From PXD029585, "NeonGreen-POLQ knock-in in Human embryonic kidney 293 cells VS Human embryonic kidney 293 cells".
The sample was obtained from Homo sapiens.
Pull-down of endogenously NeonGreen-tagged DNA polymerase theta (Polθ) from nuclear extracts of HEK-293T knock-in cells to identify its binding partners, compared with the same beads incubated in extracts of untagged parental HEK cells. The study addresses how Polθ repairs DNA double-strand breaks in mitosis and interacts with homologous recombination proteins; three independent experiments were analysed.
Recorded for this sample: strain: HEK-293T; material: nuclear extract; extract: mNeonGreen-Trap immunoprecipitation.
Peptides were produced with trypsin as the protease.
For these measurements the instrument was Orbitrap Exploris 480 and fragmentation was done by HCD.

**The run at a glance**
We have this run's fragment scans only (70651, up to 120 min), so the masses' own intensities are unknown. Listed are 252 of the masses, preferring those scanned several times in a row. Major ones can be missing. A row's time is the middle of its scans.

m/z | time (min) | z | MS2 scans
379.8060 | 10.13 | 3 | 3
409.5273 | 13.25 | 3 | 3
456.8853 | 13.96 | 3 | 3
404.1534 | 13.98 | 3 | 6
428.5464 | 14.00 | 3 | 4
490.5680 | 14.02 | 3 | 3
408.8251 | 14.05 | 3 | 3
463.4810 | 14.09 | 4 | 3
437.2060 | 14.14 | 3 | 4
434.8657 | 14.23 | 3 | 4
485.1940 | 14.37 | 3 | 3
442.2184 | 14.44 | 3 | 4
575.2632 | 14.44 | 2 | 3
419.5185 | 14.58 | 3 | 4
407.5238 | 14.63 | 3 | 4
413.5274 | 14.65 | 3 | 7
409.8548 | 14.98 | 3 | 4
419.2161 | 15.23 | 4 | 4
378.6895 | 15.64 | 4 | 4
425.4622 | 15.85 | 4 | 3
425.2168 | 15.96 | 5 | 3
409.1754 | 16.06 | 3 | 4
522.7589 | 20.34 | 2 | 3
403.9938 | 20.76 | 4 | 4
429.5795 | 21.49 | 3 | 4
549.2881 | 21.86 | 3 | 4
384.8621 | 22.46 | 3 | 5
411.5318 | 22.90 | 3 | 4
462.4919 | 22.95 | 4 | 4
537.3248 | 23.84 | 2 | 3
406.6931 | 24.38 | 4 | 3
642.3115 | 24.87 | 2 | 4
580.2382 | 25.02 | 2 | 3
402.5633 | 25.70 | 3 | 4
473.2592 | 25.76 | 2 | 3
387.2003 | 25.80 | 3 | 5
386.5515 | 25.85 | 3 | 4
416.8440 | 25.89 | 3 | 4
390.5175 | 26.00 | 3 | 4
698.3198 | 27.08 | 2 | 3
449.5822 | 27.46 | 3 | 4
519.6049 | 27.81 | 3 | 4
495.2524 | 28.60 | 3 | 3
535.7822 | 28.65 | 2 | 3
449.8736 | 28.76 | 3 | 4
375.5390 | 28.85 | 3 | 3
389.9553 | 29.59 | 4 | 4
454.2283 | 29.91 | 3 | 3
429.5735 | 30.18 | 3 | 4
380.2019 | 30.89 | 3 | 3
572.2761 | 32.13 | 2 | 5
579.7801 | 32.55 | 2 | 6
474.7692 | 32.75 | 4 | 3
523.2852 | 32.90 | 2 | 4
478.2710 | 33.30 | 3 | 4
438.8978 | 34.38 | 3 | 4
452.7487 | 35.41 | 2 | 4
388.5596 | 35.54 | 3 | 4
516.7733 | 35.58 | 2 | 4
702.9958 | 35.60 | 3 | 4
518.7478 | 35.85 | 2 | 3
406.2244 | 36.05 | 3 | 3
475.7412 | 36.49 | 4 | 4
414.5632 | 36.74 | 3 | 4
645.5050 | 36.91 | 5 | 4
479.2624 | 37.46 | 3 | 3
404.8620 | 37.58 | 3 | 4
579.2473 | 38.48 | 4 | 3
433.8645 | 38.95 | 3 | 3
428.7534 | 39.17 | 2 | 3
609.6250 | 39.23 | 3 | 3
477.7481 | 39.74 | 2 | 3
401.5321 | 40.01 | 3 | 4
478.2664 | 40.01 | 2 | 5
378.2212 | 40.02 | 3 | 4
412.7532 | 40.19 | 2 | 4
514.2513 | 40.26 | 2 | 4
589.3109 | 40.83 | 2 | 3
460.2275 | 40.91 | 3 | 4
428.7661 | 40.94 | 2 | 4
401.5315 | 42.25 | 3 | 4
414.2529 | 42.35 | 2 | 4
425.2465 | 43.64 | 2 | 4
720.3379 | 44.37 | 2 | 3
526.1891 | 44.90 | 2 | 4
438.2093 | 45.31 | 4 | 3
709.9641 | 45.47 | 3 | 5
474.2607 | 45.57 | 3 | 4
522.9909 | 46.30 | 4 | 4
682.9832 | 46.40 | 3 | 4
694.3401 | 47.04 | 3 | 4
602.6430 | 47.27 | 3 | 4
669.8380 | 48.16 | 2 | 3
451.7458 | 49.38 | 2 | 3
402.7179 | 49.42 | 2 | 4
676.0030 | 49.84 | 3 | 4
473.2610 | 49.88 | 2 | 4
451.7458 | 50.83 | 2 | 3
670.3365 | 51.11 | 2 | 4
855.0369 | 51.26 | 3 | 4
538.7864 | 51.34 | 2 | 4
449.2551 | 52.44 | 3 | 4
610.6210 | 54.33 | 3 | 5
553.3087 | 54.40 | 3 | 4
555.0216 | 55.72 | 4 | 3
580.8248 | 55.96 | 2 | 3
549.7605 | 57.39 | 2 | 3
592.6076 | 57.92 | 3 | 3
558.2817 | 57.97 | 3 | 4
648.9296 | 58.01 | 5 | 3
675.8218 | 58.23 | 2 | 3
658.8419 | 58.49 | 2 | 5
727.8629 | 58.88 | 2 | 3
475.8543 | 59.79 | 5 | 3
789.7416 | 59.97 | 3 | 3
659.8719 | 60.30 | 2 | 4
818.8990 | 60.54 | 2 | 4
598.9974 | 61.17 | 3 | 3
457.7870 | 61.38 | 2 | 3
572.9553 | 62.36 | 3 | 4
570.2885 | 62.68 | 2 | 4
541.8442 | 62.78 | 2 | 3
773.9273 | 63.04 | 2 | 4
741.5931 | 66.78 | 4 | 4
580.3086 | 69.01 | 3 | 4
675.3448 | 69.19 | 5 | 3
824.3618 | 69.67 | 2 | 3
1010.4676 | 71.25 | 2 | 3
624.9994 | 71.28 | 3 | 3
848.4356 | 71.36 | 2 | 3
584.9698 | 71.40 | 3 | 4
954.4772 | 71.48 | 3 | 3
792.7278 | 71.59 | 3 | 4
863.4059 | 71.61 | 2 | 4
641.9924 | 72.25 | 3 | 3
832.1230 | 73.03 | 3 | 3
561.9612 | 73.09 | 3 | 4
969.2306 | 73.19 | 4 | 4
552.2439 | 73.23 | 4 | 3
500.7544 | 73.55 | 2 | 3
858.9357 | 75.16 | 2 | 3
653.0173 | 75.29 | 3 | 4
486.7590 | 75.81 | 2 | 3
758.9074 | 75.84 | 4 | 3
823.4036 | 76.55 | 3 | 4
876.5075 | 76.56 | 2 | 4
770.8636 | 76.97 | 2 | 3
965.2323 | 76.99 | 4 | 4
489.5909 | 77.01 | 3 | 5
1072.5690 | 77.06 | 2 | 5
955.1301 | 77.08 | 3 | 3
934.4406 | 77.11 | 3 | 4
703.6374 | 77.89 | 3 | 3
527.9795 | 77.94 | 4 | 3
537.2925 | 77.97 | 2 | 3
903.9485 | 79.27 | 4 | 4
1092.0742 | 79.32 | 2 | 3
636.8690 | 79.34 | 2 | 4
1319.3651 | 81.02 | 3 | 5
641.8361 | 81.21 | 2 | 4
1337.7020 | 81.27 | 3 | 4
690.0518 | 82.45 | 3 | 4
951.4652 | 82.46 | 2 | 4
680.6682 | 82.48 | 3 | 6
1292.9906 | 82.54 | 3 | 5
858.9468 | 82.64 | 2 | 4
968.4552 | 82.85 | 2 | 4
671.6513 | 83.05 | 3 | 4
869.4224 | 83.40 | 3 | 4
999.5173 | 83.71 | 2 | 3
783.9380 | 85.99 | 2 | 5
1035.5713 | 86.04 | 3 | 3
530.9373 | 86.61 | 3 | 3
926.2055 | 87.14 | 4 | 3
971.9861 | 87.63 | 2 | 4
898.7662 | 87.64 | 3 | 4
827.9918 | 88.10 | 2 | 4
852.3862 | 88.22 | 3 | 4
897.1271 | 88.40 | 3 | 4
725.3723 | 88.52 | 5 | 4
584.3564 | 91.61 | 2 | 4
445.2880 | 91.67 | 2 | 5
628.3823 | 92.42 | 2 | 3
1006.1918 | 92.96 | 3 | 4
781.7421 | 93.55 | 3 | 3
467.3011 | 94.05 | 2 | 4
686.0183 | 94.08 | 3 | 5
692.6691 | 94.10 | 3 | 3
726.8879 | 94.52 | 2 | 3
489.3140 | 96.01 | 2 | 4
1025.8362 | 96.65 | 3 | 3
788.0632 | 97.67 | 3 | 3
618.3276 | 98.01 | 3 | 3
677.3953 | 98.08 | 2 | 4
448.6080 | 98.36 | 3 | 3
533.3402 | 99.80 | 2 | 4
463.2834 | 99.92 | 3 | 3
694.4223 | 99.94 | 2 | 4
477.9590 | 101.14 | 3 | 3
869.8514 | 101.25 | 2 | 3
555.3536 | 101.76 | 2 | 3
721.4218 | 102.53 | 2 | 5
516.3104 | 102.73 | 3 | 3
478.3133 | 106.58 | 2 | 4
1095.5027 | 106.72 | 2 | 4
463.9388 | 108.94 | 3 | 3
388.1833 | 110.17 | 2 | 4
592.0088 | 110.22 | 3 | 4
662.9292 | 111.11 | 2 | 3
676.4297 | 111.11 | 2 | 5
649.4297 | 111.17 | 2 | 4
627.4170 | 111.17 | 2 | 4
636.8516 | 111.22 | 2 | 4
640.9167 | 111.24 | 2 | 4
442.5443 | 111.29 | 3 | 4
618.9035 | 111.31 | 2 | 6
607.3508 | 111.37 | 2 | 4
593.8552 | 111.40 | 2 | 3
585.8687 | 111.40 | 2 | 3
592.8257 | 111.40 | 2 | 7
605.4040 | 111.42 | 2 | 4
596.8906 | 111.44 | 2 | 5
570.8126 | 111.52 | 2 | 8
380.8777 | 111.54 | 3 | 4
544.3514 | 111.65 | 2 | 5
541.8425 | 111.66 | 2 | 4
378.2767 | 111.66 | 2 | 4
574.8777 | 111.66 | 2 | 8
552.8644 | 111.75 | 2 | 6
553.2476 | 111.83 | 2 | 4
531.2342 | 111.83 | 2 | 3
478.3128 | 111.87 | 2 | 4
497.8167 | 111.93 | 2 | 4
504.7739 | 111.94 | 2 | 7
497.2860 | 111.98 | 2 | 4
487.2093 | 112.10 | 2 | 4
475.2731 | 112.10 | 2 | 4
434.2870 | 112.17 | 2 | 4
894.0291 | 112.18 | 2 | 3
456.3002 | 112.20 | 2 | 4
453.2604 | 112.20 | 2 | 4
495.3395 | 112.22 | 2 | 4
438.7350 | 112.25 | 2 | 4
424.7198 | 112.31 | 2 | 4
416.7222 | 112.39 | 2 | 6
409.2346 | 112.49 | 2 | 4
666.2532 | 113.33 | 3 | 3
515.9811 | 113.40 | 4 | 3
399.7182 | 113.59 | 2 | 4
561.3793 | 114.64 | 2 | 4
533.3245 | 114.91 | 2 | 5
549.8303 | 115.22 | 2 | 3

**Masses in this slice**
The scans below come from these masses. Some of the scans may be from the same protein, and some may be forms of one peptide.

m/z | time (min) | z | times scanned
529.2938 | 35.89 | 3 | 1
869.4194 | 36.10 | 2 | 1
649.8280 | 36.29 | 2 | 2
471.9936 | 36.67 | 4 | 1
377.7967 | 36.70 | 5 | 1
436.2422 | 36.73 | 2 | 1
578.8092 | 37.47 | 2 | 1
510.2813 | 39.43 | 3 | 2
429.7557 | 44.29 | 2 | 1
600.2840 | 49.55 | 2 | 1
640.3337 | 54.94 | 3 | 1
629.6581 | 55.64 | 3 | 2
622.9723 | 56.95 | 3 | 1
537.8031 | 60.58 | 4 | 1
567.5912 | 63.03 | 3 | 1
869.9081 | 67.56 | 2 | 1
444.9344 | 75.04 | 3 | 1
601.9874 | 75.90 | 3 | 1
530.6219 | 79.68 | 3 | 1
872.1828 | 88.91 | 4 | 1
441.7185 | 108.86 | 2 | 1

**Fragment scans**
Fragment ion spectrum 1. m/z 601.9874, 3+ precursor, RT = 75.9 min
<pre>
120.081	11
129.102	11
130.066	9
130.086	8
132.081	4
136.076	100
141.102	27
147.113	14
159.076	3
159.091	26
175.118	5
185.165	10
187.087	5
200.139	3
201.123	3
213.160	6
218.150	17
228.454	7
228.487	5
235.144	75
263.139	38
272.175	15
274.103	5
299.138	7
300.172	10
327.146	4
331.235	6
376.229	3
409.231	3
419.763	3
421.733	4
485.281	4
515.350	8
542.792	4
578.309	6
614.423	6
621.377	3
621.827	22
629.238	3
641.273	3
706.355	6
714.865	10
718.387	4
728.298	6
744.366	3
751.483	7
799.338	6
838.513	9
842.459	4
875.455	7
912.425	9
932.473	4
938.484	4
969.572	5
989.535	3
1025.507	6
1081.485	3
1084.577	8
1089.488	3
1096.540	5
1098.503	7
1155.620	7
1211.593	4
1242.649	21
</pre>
Labelled peaks: {"y1-H2O": 129.102, "y1-NH3": 130.086, "imm(Y)": 136.076, "y1": 147.113, "internal SA": 159.076, "imm(W)": 159.091, "internal VI-CO": 185.165, "y2-H2O": 200.139, "y2-NH3": 201.123, "internal VI": 213.160, "y2": 218.150, "a2": 235.144, "b2": 263.139, "internal IW-CO": 272.175, "internal SAD": 274.103, "internal IW": 300.172, "y3": 331.235, "b3": 376.229, "y8 2+": 419.763, "y9 2+": 485.281, "y5": 515.350, "y10 2+": 542.792, "y11 2+": 578.309, "y6": 614.423, "y12 2+": 621.827, "y13-NH3 2+": 706.355, "y13 2+": 714.865, "y7": 751.483, "y8": 838.513, "y10": 1084.577, "y11": 1155.620, "y12": 1242.649}
Possible peptides:
- YVIWSADMSHVALLAK	firm
Protein: Coatomer subunit alpha (COPA, P53621)

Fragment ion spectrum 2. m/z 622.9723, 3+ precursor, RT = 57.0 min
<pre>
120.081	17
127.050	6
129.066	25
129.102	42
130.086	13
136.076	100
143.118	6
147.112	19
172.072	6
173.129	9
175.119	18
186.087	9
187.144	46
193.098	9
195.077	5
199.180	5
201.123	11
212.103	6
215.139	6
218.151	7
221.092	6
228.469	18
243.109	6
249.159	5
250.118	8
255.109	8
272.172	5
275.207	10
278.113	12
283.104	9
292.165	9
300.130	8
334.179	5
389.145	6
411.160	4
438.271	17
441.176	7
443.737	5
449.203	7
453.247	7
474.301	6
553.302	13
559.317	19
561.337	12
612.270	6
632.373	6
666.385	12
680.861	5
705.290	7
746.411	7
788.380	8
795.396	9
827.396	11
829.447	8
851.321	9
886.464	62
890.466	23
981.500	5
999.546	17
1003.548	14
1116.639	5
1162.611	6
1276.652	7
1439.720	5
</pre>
Labelled peaks: {"b2": 129.066, "y1-H2O": 129.102, "y1-NH3": 130.086, "imm(Y)": 136.076, "y1": 147.112, "internal GN": 172.072, "b3": 186.087, "internal GY-CO": 193.098, "internal GY": 221.092, "internal NQ": 243.109, "internal YN-CO": 250.118, "y2": 275.207, "internal YN": 278.113, "b4-NH3": 283.104, "internal YK": 292.165, "b4": 300.130, "internal YIG": 334.179, "b5-NH3": 411.160, "y3": 438.271, "internal YNY": 441.176, "y7 2+": 443.737, "internal GYLD": 449.203, "y4": 553.302, "y5": 666.385, "b7": 705.290, "y6": 829.447, "y7": 886.464, "y8": 999.546, "y9": 1162.611, "y10": 1276.652, "y11": 1439.720}
Possible peptides:
- GAGNQYNYIGYLDYKK	firm
Protein: Glycosyltransferase 8 domain-containing protein 1 (GLT8D1, Q68CQ7)

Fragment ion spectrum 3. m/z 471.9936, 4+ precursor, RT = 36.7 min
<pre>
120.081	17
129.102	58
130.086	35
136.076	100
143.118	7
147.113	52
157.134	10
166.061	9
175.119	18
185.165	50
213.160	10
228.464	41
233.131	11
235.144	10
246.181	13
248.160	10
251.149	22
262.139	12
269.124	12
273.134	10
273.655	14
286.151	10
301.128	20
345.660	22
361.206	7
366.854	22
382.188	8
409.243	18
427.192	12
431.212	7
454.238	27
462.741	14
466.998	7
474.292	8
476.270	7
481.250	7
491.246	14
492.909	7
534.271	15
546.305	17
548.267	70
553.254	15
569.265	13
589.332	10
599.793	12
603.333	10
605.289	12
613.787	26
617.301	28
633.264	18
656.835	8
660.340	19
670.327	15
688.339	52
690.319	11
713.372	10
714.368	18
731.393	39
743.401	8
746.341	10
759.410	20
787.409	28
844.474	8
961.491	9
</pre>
Labelled peaks: {"y1-H2O": 129.102, "y1-NH3": 130.086, "imm(Y)": 136.076, "y1": 147.113, "y2": 246.181, "internal LH": 251.149, "b2-NH3": 269.124, "internal HY-CO": 273.134, "y4 2+": 273.655, "b2": 286.151, "internal HY": 301.128, "y9 3+": 366.854, "internal MLH": 382.188, "y3": 409.243, "b4": 454.238, "b8 2+": 462.741, "y8 2+": 481.250, "b9 2+": 491.246, "b13 3+": 492.909, "y4": 546.305, "b10 2+": 548.267, "b11 2+": 613.787, "b5": 617.301, "a6": 660.340, "b12 2+": 670.327, "b6": 688.339, "a7": 759.410, "b7": 787.409, "y8": 961.491}
Possible peptides:
- ERPAYAVHGNMLHYVK	firm
Protein: Coatomer subunit alpha (COPA, P53621)
Probable second peptide in the scan: VIQEIVDK, 2+, precursor 472.28. Ions: b2 213.160, y2 262.139, y3 361.206, y4 474.292, y5 603.333, y6 731.393, y7 844.474

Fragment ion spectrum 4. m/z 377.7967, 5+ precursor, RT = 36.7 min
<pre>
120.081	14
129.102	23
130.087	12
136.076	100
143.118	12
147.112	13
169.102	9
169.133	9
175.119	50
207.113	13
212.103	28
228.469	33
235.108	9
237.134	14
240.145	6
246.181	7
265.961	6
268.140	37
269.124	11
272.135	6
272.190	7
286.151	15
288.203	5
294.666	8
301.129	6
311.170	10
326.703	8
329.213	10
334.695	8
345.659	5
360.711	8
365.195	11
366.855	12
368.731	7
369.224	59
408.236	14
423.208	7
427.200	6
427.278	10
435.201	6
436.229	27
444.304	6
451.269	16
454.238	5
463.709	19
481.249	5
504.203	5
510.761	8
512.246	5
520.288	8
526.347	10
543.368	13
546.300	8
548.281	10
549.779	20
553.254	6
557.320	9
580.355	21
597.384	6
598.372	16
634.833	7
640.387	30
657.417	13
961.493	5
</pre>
Same neutral mass as scan 3, at another charge and at about the same time. The peaks in common include that scan's b2, b4, y1, y2, y4, y8, y8 2+ and y9 3+.
Labelled peaks: {"y1-H2O": 129.102, "y1-NH3": 130.087, "imm(Y)": 136.076, "y1": 147.112, "y2": 246.181, "b2-H2O": 268.140, "b2-NH3": 269.124, "b2": 286.151, "b3-H2O": 365.195, "y9 3+": 366.855, "b4-H2O": 436.229, "b4": 454.238, "y8 2+": 481.249, "y4": 546.300, "y9 2+": 549.779, "y11 2+": 634.833, "y8": 961.493}
Possible peptides:
- ERPAYAVHGNMLHYVK	firm
Protein: Coatomer subunit alpha (COPA, P53621)

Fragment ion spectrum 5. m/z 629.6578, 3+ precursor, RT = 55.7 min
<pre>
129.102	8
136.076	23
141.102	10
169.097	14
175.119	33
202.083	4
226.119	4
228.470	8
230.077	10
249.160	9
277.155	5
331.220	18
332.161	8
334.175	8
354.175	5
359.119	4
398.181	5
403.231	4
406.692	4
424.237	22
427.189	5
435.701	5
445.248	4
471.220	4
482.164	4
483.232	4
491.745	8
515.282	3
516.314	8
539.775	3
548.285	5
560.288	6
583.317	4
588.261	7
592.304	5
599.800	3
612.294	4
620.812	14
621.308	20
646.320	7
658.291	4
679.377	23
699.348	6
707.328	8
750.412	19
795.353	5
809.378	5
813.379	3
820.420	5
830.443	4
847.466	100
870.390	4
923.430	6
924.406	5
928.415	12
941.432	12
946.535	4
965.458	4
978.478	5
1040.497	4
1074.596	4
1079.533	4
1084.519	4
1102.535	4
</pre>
Labelled peaks: {"imm(Y)": 136.076, "internal PA-CO": 141.102, "internal PA": 169.097, "y1": 175.119, "a2": 202.083, "internal PQ": 226.119, "b2": 230.077, "internal YL-CO": 249.160, "internal YL": 277.155, "internal PAY": 332.161, "internal PQGA": 354.175, "b3": 359.119, "b7-H2O 2+": 398.181, "y3": 403.231, "y7 2+": 424.237, "b8-NH3 2+": 427.189, "b8 2+": 435.701, "internal PAYL": 445.248, "b9 2+": 471.220, "y4": 516.314, "b5": 588.261, "y5": 679.377, "y6": 750.412, "b7": 813.379, "y7-NH3": 830.443, "y7": 847.466, "b8": 870.390, "b9-NH3": 924.406, "b9": 941.432, "y8": 946.535, "b10": 1040.497, "y10": 1074.596}
Possible peptides:
- NDEKTPQGAVPAYLLDR	firm
Protein: Ribosome biogenesis protein NSA2 homolog (NSA2, O95478)

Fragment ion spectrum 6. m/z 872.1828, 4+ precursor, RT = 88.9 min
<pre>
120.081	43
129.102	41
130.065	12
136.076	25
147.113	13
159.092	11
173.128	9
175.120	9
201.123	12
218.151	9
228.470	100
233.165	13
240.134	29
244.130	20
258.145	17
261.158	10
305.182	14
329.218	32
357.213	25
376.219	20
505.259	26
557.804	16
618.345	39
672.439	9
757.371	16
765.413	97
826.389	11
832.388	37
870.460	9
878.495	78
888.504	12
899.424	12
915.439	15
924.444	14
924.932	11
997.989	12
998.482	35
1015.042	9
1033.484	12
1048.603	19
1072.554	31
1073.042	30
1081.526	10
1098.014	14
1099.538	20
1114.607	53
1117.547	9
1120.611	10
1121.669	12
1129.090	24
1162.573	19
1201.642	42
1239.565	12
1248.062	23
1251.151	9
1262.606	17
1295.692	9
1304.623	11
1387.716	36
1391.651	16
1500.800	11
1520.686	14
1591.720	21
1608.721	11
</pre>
Labelled peaks: {"imm(F)": 120.081, "y1-H2O": 129.102, "imm(Y)": 136.076, "y1": 147.113, "y2-NH3": 201.123, "y2": 218.151, "internal LF-CO": 233.165, "y5-H2O 2+": 244.130, "internal LF": 261.158, "y3": 305.182, "y4": 376.219, "y5": 505.259, "y6": 618.345, "y7": 765.413, "b22 3+": 832.388, "y8": 878.495, "b8": 899.424, "b16-H2O 2+": 915.439, "b16 2+": 924.444, "b17 2+": 997.989, "b9": 998.482, "b18 2+": 1033.484, "y10": 1048.603, "b10-H2O": 1081.526, "b19 2+": 1098.014, "b10": 1099.538, "prec 3+": 1162.573, "b22-NH3 2+": 1239.565, "b22 2+": 1248.062, "b11": 1262.606, "b23 2+": 1304.623, "b12": 1391.651, "b13": 1520.686, "b14": 1591.720}
Possible peptides:
- ADLEAQRDVTYEEAKQFAEENGLLFLEASAK	firm
Protein: Ras-related protein Rab-14 (RAB14, P61106)

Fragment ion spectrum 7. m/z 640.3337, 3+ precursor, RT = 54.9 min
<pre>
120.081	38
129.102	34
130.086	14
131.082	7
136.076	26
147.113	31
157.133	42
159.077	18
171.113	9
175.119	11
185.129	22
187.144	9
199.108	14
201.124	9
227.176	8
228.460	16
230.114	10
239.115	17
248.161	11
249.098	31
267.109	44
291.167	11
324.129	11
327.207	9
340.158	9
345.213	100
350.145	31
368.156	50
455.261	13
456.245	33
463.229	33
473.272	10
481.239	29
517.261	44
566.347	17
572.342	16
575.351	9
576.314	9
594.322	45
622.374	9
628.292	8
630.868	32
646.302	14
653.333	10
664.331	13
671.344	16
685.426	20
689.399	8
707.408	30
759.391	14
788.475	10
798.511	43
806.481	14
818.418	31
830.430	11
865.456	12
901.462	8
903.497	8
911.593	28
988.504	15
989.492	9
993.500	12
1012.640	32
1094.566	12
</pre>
Labelled peaks: {"b2-NH3 2+": 120.081, "y1-H2O": 129.102, "y1-NH3": 130.086, "y1": 147.113, "internal SAA": 230.114, "y3": 291.167, "y5": 517.261, "y6-H2O": 628.292, "y6": 646.302, "b6-H2O": 653.333, "b6": 671.344, "y7": 759.391, "b7": 818.418, "y8": 830.430, "y9": 901.462, "y10": 988.504}
Possible peptides:
- VREAQSFISAAIEPESGK	firm
Protein: Splicing regulatory glutamine/lysine-rich protein 1 (SREK1, Q8WXA9)

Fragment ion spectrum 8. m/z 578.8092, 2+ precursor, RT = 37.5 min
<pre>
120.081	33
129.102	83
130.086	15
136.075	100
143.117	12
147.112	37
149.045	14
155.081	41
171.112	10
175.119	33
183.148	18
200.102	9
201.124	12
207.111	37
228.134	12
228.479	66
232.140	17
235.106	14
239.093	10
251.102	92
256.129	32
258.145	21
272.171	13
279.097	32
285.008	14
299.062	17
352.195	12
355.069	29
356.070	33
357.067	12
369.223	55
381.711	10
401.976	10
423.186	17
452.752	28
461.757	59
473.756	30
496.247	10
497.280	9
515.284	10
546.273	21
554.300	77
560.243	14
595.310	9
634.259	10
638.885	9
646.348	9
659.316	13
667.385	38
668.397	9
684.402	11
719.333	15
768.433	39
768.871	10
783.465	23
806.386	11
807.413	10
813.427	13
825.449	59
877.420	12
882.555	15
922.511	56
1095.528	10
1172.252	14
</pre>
Labelled peaks: {"imm(Y)": 136.075, "y1": 175.119, "a2": 207.111, "b2": 235.106, "internal PGT": 256.129, "y2": 272.171, "y3-NH3": 352.195, "y3": 369.223, "y9-H2O 2+": 452.752, "y9 2+": 461.757, "y4": 497.280, "y5": 554.300, "y6": 667.385, "y7": 768.433, "y8": 825.449, "y9": 922.511}
Possible peptides:
- YAPGTLGQPPR	firm
Protein: Homeobox protein Hox-A9 (HOXA9, P31269)

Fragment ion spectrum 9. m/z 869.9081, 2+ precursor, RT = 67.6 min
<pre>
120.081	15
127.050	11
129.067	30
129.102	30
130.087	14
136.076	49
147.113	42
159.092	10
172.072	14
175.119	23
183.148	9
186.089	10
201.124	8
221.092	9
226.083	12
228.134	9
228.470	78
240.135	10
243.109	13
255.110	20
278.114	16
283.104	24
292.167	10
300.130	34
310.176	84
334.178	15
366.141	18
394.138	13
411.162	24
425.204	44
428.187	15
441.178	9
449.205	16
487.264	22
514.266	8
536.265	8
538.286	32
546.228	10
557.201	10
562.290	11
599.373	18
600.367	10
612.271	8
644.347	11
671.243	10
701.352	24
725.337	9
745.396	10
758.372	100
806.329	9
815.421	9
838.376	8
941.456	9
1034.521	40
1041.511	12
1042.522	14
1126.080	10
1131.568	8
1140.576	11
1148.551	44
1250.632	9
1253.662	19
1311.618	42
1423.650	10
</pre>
Relative to scan 2, the neutral mass is about 128.09 Da lighter. Shared peaks include that scan's b2, b3, b4 and y1. Moved by the same mass: scan 2's y3 to 310.176 (y2 here), y4 to 425.204 (y3 here), y5 to 538.286 (y4 here), y6 to 701.352 (y5 here), y7 to 758.372 (y6 here).
Labelled peaks: {"b2": 129.067, "y1-H2O": 129.102, "y1-NH3": 130.087, "imm(Y)": 136.076, "y1": 147.113, "internal GN": 172.072, "b3": 186.089, "internal GY": 221.092, "internal NQ": 243.109, "internal YN": 278.114, "b4-NH3": 283.104, "y2-H2O": 292.167, "b4": 300.130, "y2": 310.176, "internal YIG": 334.178, "b5-NH3": 411.162, "y3": 425.204, "b5": 428.187, "internal YNY": 441.178, "internal GYLD": 449.205, "y4": 538.286, "y5": 701.352, "y6": 758.372, "y8": 1034.521, "y9": 1148.551, "y10": 1311.618}
Possible peptides:
- GAGNQYNYIGYLDYK	firm
Protein: Glycosyltransferase 8 domain-containing protein 1 (GLT8D1, Q68CQ7)

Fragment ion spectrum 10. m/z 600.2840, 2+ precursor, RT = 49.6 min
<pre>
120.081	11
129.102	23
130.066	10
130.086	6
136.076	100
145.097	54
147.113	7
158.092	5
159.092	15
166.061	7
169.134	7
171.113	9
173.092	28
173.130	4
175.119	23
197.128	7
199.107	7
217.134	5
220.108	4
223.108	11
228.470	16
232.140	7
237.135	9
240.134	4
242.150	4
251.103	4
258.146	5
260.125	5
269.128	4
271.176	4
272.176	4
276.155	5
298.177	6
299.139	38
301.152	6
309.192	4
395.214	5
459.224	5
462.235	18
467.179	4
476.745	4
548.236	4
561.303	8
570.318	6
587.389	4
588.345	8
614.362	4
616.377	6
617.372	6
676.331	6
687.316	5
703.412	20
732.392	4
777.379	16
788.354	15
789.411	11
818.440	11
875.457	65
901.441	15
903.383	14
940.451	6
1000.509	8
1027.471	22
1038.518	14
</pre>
Labelled peaks: {"y1-H2O": 129.102, "y1-NH3": 130.086, "imm(Y)": 136.076, "a2": 145.097, "y1": 147.113, "imm(W)": 159.092, "b2": 173.092, "y2-H2O": 258.146, "b3": 260.125, "y2": 276.155, "y3": 462.235, "internal SYTD": 467.179, "y4": 561.303, "y5": 676.331, "y6": 777.379, "y8": 1027.471}
Possible peptides:
- TASYTDVWEK	firm
Protein: Glycosyltransferase 8 domain-containing protein 1 (GLT8D1, Q68CQ7)

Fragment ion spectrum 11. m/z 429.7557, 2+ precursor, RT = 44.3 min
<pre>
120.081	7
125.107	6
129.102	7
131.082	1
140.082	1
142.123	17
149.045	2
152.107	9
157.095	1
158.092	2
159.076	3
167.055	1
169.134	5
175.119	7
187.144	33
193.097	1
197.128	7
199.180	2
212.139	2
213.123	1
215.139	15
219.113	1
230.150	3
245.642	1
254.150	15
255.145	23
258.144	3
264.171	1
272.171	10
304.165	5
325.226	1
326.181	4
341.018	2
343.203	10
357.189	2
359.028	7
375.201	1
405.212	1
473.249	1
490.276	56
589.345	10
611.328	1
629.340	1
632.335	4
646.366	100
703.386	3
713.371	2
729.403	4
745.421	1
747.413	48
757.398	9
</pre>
Labelled peaks: {"y1-NH3": 158.092, "y1": 175.119, "a2": 199.180, "y2": 304.165, "y3": 405.212, "y5": 632.335, "y6": 745.421}
Possible peptides:
- LLNLTER	tentative
- ILNLTER	speculative
These differ only by I and L, which have the same mass.
Protein: Homeobox protein Hox-A9 (HOXA9, P31269) (or a close relative)

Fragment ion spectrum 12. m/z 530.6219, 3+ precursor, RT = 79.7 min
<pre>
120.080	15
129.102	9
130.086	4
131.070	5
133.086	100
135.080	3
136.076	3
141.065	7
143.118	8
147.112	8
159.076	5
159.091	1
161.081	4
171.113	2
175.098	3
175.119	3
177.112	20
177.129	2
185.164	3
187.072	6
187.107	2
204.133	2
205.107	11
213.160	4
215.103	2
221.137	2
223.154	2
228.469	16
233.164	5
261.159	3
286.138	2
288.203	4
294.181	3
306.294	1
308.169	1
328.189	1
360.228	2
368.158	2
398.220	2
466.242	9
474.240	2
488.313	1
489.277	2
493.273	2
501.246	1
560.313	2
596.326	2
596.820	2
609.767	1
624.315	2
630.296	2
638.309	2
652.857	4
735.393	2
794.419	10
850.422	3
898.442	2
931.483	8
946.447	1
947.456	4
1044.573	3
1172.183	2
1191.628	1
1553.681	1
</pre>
Labelled peaks: {"imm(F)": 120.080, "y1-H2O": 129.102, "y1-NH3": 130.086, "y1": 147.112, "a2": 159.076, "b2": 187.072, "b3": 286.138, "y2": 294.181, "internal IHG": 308.169, "internal VLF": 360.228, "internal FIH": 398.220, "y9 2+": 466.242, "y5": 493.273, "y11 2+": 596.326, "y6": 624.315, "y12 2+": 652.857, "y8": 794.419, "y9": 931.483, "y10": 1044.573, "y11": 1191.628}
Possible peptides:
- ADVLFIHGLMGAAFK	firm
Protein: Protein SERAC1 (SERAC1, Q96JX3)

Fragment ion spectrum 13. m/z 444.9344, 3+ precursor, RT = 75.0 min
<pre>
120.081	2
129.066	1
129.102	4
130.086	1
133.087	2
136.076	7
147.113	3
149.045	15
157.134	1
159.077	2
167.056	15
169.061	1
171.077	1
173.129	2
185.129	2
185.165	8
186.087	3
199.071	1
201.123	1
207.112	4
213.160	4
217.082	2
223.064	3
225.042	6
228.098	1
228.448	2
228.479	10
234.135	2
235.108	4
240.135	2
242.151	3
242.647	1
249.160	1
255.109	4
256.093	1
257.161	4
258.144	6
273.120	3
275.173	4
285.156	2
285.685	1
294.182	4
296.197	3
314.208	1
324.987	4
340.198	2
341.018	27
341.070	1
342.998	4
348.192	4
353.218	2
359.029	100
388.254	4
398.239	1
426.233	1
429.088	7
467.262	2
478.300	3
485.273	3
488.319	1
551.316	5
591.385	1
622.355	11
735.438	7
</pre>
Labelled peaks: {"y1-H2O": 129.102, "y1-NH3": 130.086, "imm(Y)": 136.076, "y1": 147.113, "a2": 185.165, "b2": 213.160, "y2-H2O": 257.161, "y2-NH3": 258.144, "y2": 275.173, "y3": 388.254, "b4": 398.239, "b5-H2O": 467.262, "b5": 485.273, "y4": 551.316, "y5": 622.355, "y6": 735.438}
Possible peptides:
- LVGQSIIAYLQK	firm
Protein: Coatomer subunit alpha (COPA, P53621)

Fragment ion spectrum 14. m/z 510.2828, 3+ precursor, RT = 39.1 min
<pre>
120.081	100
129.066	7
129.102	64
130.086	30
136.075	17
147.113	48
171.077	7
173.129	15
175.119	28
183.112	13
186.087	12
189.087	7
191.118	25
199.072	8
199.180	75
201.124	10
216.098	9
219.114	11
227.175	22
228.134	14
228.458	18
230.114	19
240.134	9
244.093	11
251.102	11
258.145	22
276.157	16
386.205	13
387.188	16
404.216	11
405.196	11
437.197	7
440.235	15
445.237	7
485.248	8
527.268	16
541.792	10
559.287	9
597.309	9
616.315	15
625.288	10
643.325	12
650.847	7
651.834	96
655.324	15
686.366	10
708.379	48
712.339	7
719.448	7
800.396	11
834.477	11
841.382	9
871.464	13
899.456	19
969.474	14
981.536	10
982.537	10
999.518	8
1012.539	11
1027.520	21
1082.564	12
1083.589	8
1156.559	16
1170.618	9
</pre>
Labelled peaks: {"y1-H2O": 129.102, "y1-NH3": 130.086, "y1": 147.113, "a2": 199.180, "b2": 227.175, "y2-H2O": 258.145, "y2": 276.157, "y3-H2O": 386.205, "y3-NH3": 387.188, "y3": 404.216, "y7 2+": 445.237, "y9 2+": 559.287, "y10 2+": 616.315, "y11-NH3 2+": 643.325, "y11 2+": 651.834, "y12 2+": 708.379, "y7-H2O": 871.464}
Possible peptides:
- ILANLDRETVQEK	firm
Protein: Protein SERAC1 (SERAC1, Q96JX3)
Probable second peptide in the scan: AFTQLSNLQSHQR, 3+, precursor 510.60. Ions: y1 175.119, b2 219.114, y3 440.235, y4 527.268, y5 655.324, y9 1082.564

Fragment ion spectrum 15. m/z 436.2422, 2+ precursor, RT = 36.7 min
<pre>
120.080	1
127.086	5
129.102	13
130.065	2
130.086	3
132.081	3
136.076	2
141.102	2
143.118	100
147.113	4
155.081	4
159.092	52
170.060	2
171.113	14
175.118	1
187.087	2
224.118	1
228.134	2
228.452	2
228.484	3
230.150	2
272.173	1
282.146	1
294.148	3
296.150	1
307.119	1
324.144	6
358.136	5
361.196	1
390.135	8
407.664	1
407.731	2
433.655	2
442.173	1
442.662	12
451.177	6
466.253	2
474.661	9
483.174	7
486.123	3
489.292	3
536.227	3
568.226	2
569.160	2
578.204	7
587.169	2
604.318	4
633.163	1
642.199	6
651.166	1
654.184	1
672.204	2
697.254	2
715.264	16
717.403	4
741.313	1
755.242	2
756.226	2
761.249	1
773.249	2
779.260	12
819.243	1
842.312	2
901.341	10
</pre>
Labelled peaks: {"a2": 127.086, "b2": 155.081, "imm(W)": 159.092, "y1": 175.118, "y4-NH3 2+": 294.148, "y2": 361.196, "y6 2+": 407.731, "y3": 489.292, "y4": 604.318, "y5": 717.403}
Possible peptides:
- GPLDKWR	good
Protein: Large ribosomal subunit protein uL16 (RPL10, P27635) (or a close relative)

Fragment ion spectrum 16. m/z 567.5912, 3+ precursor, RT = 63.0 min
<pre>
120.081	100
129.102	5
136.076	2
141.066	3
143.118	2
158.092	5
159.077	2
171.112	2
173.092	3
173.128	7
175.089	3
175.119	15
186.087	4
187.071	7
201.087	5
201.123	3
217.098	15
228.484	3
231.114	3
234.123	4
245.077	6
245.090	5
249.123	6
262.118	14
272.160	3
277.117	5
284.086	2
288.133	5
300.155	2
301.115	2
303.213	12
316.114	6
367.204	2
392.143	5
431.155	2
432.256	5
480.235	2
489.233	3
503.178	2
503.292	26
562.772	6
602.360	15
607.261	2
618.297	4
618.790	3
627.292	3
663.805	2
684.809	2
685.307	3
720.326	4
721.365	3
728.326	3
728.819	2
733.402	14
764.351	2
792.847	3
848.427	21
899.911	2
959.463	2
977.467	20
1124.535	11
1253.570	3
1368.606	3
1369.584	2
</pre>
Labelled peaks: {"imm(F)": 120.081, "internal VA-CO": 143.118, "y1-NH3": 158.092, "internal AD-CO": 159.077, "internal VA": 171.112, "internal AE-CO": 173.092, "y1": 175.119, "internal NA": 186.087, "internal AD": 187.071, "internal AE": 201.087, "internal MV": 231.114, "a2": 234.123, "internal DE": 245.077, "b2-NH3": 245.090, "internal EF-CO": 249.123, "b2": 262.118, "internal EF": 277.117, "internal VAE": 300.155, "internal NAD": 301.115, "y2": 303.213, "internal ADE": 316.114, "y6 2+": 367.204, "internal DEF": 392.143, "b4-NH3": 431.155, "y3": 432.256, "y8-H2O 2+": 480.235, "y8 2+": 489.233, "y4": 503.292, "y9 2+": 562.772, "y5": 602.360, "y10 2+": 627.292, "y11 2+": 684.809, "y11 2+ isotope": 685.307, "y12 2+": 720.326, "y6": 733.402, "y7": 848.427, "y8-H2O": 959.463, "y8": 977.467, "y9": 1124.535, "y10": 1253.570, "y11": 1368.606}
Possible peptides:
- FNADEFEDMVAEKR	firm
Protein: Large ribosomal subunit protein uL16 (RPL10, P27635)

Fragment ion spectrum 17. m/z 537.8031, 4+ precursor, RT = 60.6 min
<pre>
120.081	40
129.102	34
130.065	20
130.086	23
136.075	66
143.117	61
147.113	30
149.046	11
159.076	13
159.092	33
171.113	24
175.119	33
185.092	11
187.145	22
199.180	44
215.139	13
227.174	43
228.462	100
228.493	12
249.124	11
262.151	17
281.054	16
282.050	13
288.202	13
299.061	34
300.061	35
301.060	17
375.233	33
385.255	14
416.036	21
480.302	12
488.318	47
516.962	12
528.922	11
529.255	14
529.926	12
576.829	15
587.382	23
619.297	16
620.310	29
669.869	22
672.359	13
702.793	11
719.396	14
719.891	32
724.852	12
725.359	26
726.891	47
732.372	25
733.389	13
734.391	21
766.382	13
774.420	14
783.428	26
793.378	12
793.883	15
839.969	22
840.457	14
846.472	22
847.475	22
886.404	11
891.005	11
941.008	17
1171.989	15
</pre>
Labelled peaks: {"imm(Y)": 136.075, "a2": 143.117, "b2": 171.113, "y1": 175.119, "y2": 288.202, "y3": 385.255, "y9 2+": 576.829, "y11 2+": 669.869, "y12 2+": 726.891, "y13-H2O 2+": 774.420, "y13 2+": 783.428, "y14 2+": 839.969, "y16 2+": 941.008}
Possible peptides:
- LGPTTLLNGELRPYHTPLR	firm
Protein: Uncharacterized protein KIAA1671 (KIAA1671, Q9BY89)

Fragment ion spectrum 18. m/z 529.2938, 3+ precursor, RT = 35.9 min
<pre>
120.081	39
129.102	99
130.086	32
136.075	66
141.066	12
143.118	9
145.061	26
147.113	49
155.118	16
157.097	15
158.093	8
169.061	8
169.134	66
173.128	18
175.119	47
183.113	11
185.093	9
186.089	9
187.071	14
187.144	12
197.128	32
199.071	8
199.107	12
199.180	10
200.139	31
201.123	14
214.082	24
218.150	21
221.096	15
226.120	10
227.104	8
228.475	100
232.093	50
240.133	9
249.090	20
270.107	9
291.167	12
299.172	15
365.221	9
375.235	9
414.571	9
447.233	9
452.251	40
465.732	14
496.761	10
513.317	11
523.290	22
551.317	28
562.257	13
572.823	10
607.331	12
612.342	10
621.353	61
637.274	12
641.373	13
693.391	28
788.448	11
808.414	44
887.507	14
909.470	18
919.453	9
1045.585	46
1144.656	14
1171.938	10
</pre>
Labelled peaks: {"imm(F)": 120.081, "y1-H2O": 129.102, "y1-NH3": 130.086, "b2": 145.061, "y1": 147.113, "b3-H2O": 214.082, "b3": 232.093, "y4": 513.317, "y9 2+": 523.290, "y10 2+": 572.823, "y11-H2O 2+": 612.342, "y11 2+": 621.353, "y5": 641.373, "y7": 887.507, "y9": 1045.585, "y10": 1144.656}
Possible peptides:
- SGSLPVGTFVQTHKK	firm
Protein: Transcription elongation factor A N-terminal and central domain-containing protein 2 (TCEANC2, Q96MN5)

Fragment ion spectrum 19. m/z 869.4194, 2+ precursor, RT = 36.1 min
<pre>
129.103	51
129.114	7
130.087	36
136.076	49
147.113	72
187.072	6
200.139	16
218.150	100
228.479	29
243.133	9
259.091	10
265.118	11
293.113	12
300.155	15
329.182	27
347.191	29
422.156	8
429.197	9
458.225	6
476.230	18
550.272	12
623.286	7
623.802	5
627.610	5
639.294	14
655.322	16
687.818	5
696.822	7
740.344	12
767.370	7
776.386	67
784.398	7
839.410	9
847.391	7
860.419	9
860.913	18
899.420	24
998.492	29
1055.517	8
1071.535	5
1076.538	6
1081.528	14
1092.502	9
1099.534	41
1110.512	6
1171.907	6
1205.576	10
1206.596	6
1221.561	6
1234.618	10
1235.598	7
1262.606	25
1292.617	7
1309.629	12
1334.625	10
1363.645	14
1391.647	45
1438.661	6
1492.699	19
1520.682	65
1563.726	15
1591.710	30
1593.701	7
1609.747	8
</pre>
Compared with scan 6, the neutral mass is about 1747.88 Da lighter. The peaks in common include scan 6's b9, b10, b11, b12, b13, b14, y1 and y2.
Labelled peaks: {"y1-H2O": 129.103, "imm(R)": 129.114, "y1-NH3": 130.087, "imm(Y)": 136.076, "y1": 147.113, "b2": 187.072, "y2-H2O": 200.139, "y2": 218.150, "internal LE": 243.133, "internal EE": 259.091, "internal TY": 265.118, "internal YE": 293.113, "b3": 300.155, "y3-H2O": 329.182, "y3": 347.191, "internal YEE": 422.156, "b4": 429.197, "y4-H2O": 458.225, "y4": 476.230, "b10 2+": 550.272, "b11-NH3 2+": 623.286, "y5": 639.294, "y11 2+": 655.322, "b12-NH3 2+": 687.818, "y6": 740.344, "b7-NH3": 767.370, "y13 2+": 776.386, "b7": 784.398, "y7": 839.410, "prec-H2O 2+": 860.419, "prec-NH3 2+": 860.913, "b8": 899.420, "b9": 998.492, "a10": 1071.535, "b10-H2O": 1081.528, "b10": 1099.534, "y10-NH3": 1221.561, "b11": 1262.606, "y11-NH3": 1292.617, "y11": 1309.629, "a12": 1363.645, "b12": 1391.647, "y12": 1438.661, "b13": 1520.682, "a14": 1563.726, "b14": 1591.710}
Possible peptides:
- ADLEAQRDVTYEEAK	firm
Protein: Ras-related protein Rab-14 (RAB14, P61106)

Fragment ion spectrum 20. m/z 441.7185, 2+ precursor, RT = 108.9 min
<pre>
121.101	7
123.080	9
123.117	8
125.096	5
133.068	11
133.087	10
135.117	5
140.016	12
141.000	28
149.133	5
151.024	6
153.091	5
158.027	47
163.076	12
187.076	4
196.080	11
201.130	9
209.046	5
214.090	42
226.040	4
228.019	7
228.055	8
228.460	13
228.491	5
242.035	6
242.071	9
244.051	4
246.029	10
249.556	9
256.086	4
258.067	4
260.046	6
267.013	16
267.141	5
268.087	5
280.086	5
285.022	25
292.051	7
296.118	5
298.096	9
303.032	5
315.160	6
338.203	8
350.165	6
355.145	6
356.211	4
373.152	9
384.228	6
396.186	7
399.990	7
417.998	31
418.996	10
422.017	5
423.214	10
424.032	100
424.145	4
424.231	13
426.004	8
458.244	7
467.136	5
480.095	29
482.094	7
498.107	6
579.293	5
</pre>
Labelled peaks: none made
Possible peptides: unidentified

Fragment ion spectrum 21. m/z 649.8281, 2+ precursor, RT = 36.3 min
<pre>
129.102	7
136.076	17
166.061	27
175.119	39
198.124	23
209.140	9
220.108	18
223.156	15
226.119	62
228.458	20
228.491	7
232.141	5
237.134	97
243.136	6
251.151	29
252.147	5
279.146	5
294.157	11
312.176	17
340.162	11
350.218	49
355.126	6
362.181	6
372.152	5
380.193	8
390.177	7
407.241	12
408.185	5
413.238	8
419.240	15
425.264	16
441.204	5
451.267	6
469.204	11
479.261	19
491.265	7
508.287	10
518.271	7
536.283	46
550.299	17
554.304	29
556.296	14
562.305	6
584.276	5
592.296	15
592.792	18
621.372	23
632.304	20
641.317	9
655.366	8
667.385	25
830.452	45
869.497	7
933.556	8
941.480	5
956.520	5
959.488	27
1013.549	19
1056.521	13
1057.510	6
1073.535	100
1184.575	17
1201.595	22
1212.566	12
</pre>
Labelled peaks: {"imm(Y)": 136.076, "y1": 175.119, "a2": 198.124, "internal LH-CO": 223.156, "b2": 226.119, "internal IE": 243.136, "internal LH": 251.151, "y2": 312.176, "b3": 340.162, "internal ELH-H2O": 362.181, "internal QNE": 372.152, "internal ELH": 380.193, "y3": 425.264, "b4": 469.204, "y4": 554.304, "y9-H2O 2+": 592.296, "y9-NH3 2+": 592.792, "prec-NH3 2+": 641.317, "y5": 667.385, "y6": 830.452, "y7-H2O": 941.480, "y7": 959.488, "y8": 1073.535, "y9-NH3": 1184.575, "y9": 1201.595}
Possible peptides:
- PQNEYIELHR	firm
Protein: Ribosome biogenesis protein NSA2 homolog (NSA2, O95478)

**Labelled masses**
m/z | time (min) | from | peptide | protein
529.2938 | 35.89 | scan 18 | SGSLPVGTFVQTHKK | TCEANC2
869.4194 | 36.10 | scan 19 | ADLEAQRDVTYEEAK | RAB14
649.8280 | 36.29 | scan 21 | PQNEYIELHR | NSA2
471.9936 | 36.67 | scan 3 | ERPAYAVHGNMLHYVK | COPA
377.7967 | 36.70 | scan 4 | ERPAYAVHGNMLHYVK | COPA
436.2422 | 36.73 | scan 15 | GPLDKWR | RPL10 (or a close relative)
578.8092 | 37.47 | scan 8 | YAPGTLGQPPR | HOXA9
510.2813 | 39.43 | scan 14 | ILANLDRETVQEK | SERAC1
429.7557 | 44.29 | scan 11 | LLNLTER (I or L uncertain) | HOXA9 (or a close relative)
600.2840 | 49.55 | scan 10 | TASYTDVWEK | GLT8D1
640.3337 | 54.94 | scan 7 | VREAQSFISAAIEPESGK | SREK1
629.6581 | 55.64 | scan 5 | NDEKTPQGAVPAYLLDR | NSA2
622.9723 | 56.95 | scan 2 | GAGNQYNYIGYLDYKK | GLT8D1
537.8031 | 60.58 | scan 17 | LGPTTLLNGELRPYHTPLR | KIAA1671
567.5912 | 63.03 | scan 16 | FNADEFEDMVAEKR | RPL10
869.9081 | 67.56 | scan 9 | GAGNQYNYIGYLDYK | GLT8D1
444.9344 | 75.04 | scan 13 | LVGQSIIAYLQK | COPA
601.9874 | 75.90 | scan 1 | YVIWSADMSHVALLAK | COPA
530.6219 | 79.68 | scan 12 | ADVLFIHGLMGAAFK | SERAC1
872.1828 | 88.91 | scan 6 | ADLEAQRDVTYEEAKQFAEENGLLFLEASAK | RAB14
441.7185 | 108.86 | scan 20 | unlabelled | -

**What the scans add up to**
- Scans 1, 3, 4 and 13: 3 peptides of Coatomer subunit alpha (COPA, P53621). These scans cover residues 322-337, 493-508 and 620-631 of its 1224 residues.
- Scans 2, 9 and 10: 3 peptides of Glycosyltransferase 8 domain-containing protein 1 (GLT8D1, Q68CQ7). These scans cover residues 211-226 and 339-348 of its 371 residues.
- Scans 5 and 21: 2 peptides of Ribosome biogenesis protein NSA2 homolog (NSA2, O95478). These scans cover residues 2-11 and 77-93 of its 260 residues.
- Scans 6 and 19: 2 peptides of Ras-related protein Rab-14 (RAB14, P61106). These scans cover residues 126-156 of its 215 residues.
- Scans 8 and 11: 2 peptides of Homeobox protein Hox-A9 (HOXA9, P31269). These scans cover residues 30-40 and 242-248 of its 272 residues. 1 of the peptides could also come from a close relative.
- Scans 12 and 14: 2 peptides of Protein SERAC1 (SERAC1, Q96JX3). These scans cover residues 362-374 and 394-408 of its 654 residues.
- Scans 15 and 16: 2 peptides of Large ribosomal subunit protein uL16 (RPL10, P27635). These scans cover residues 176-189 and 204-210 of its 214 residues. 1 of the peptides could also come from a close relative.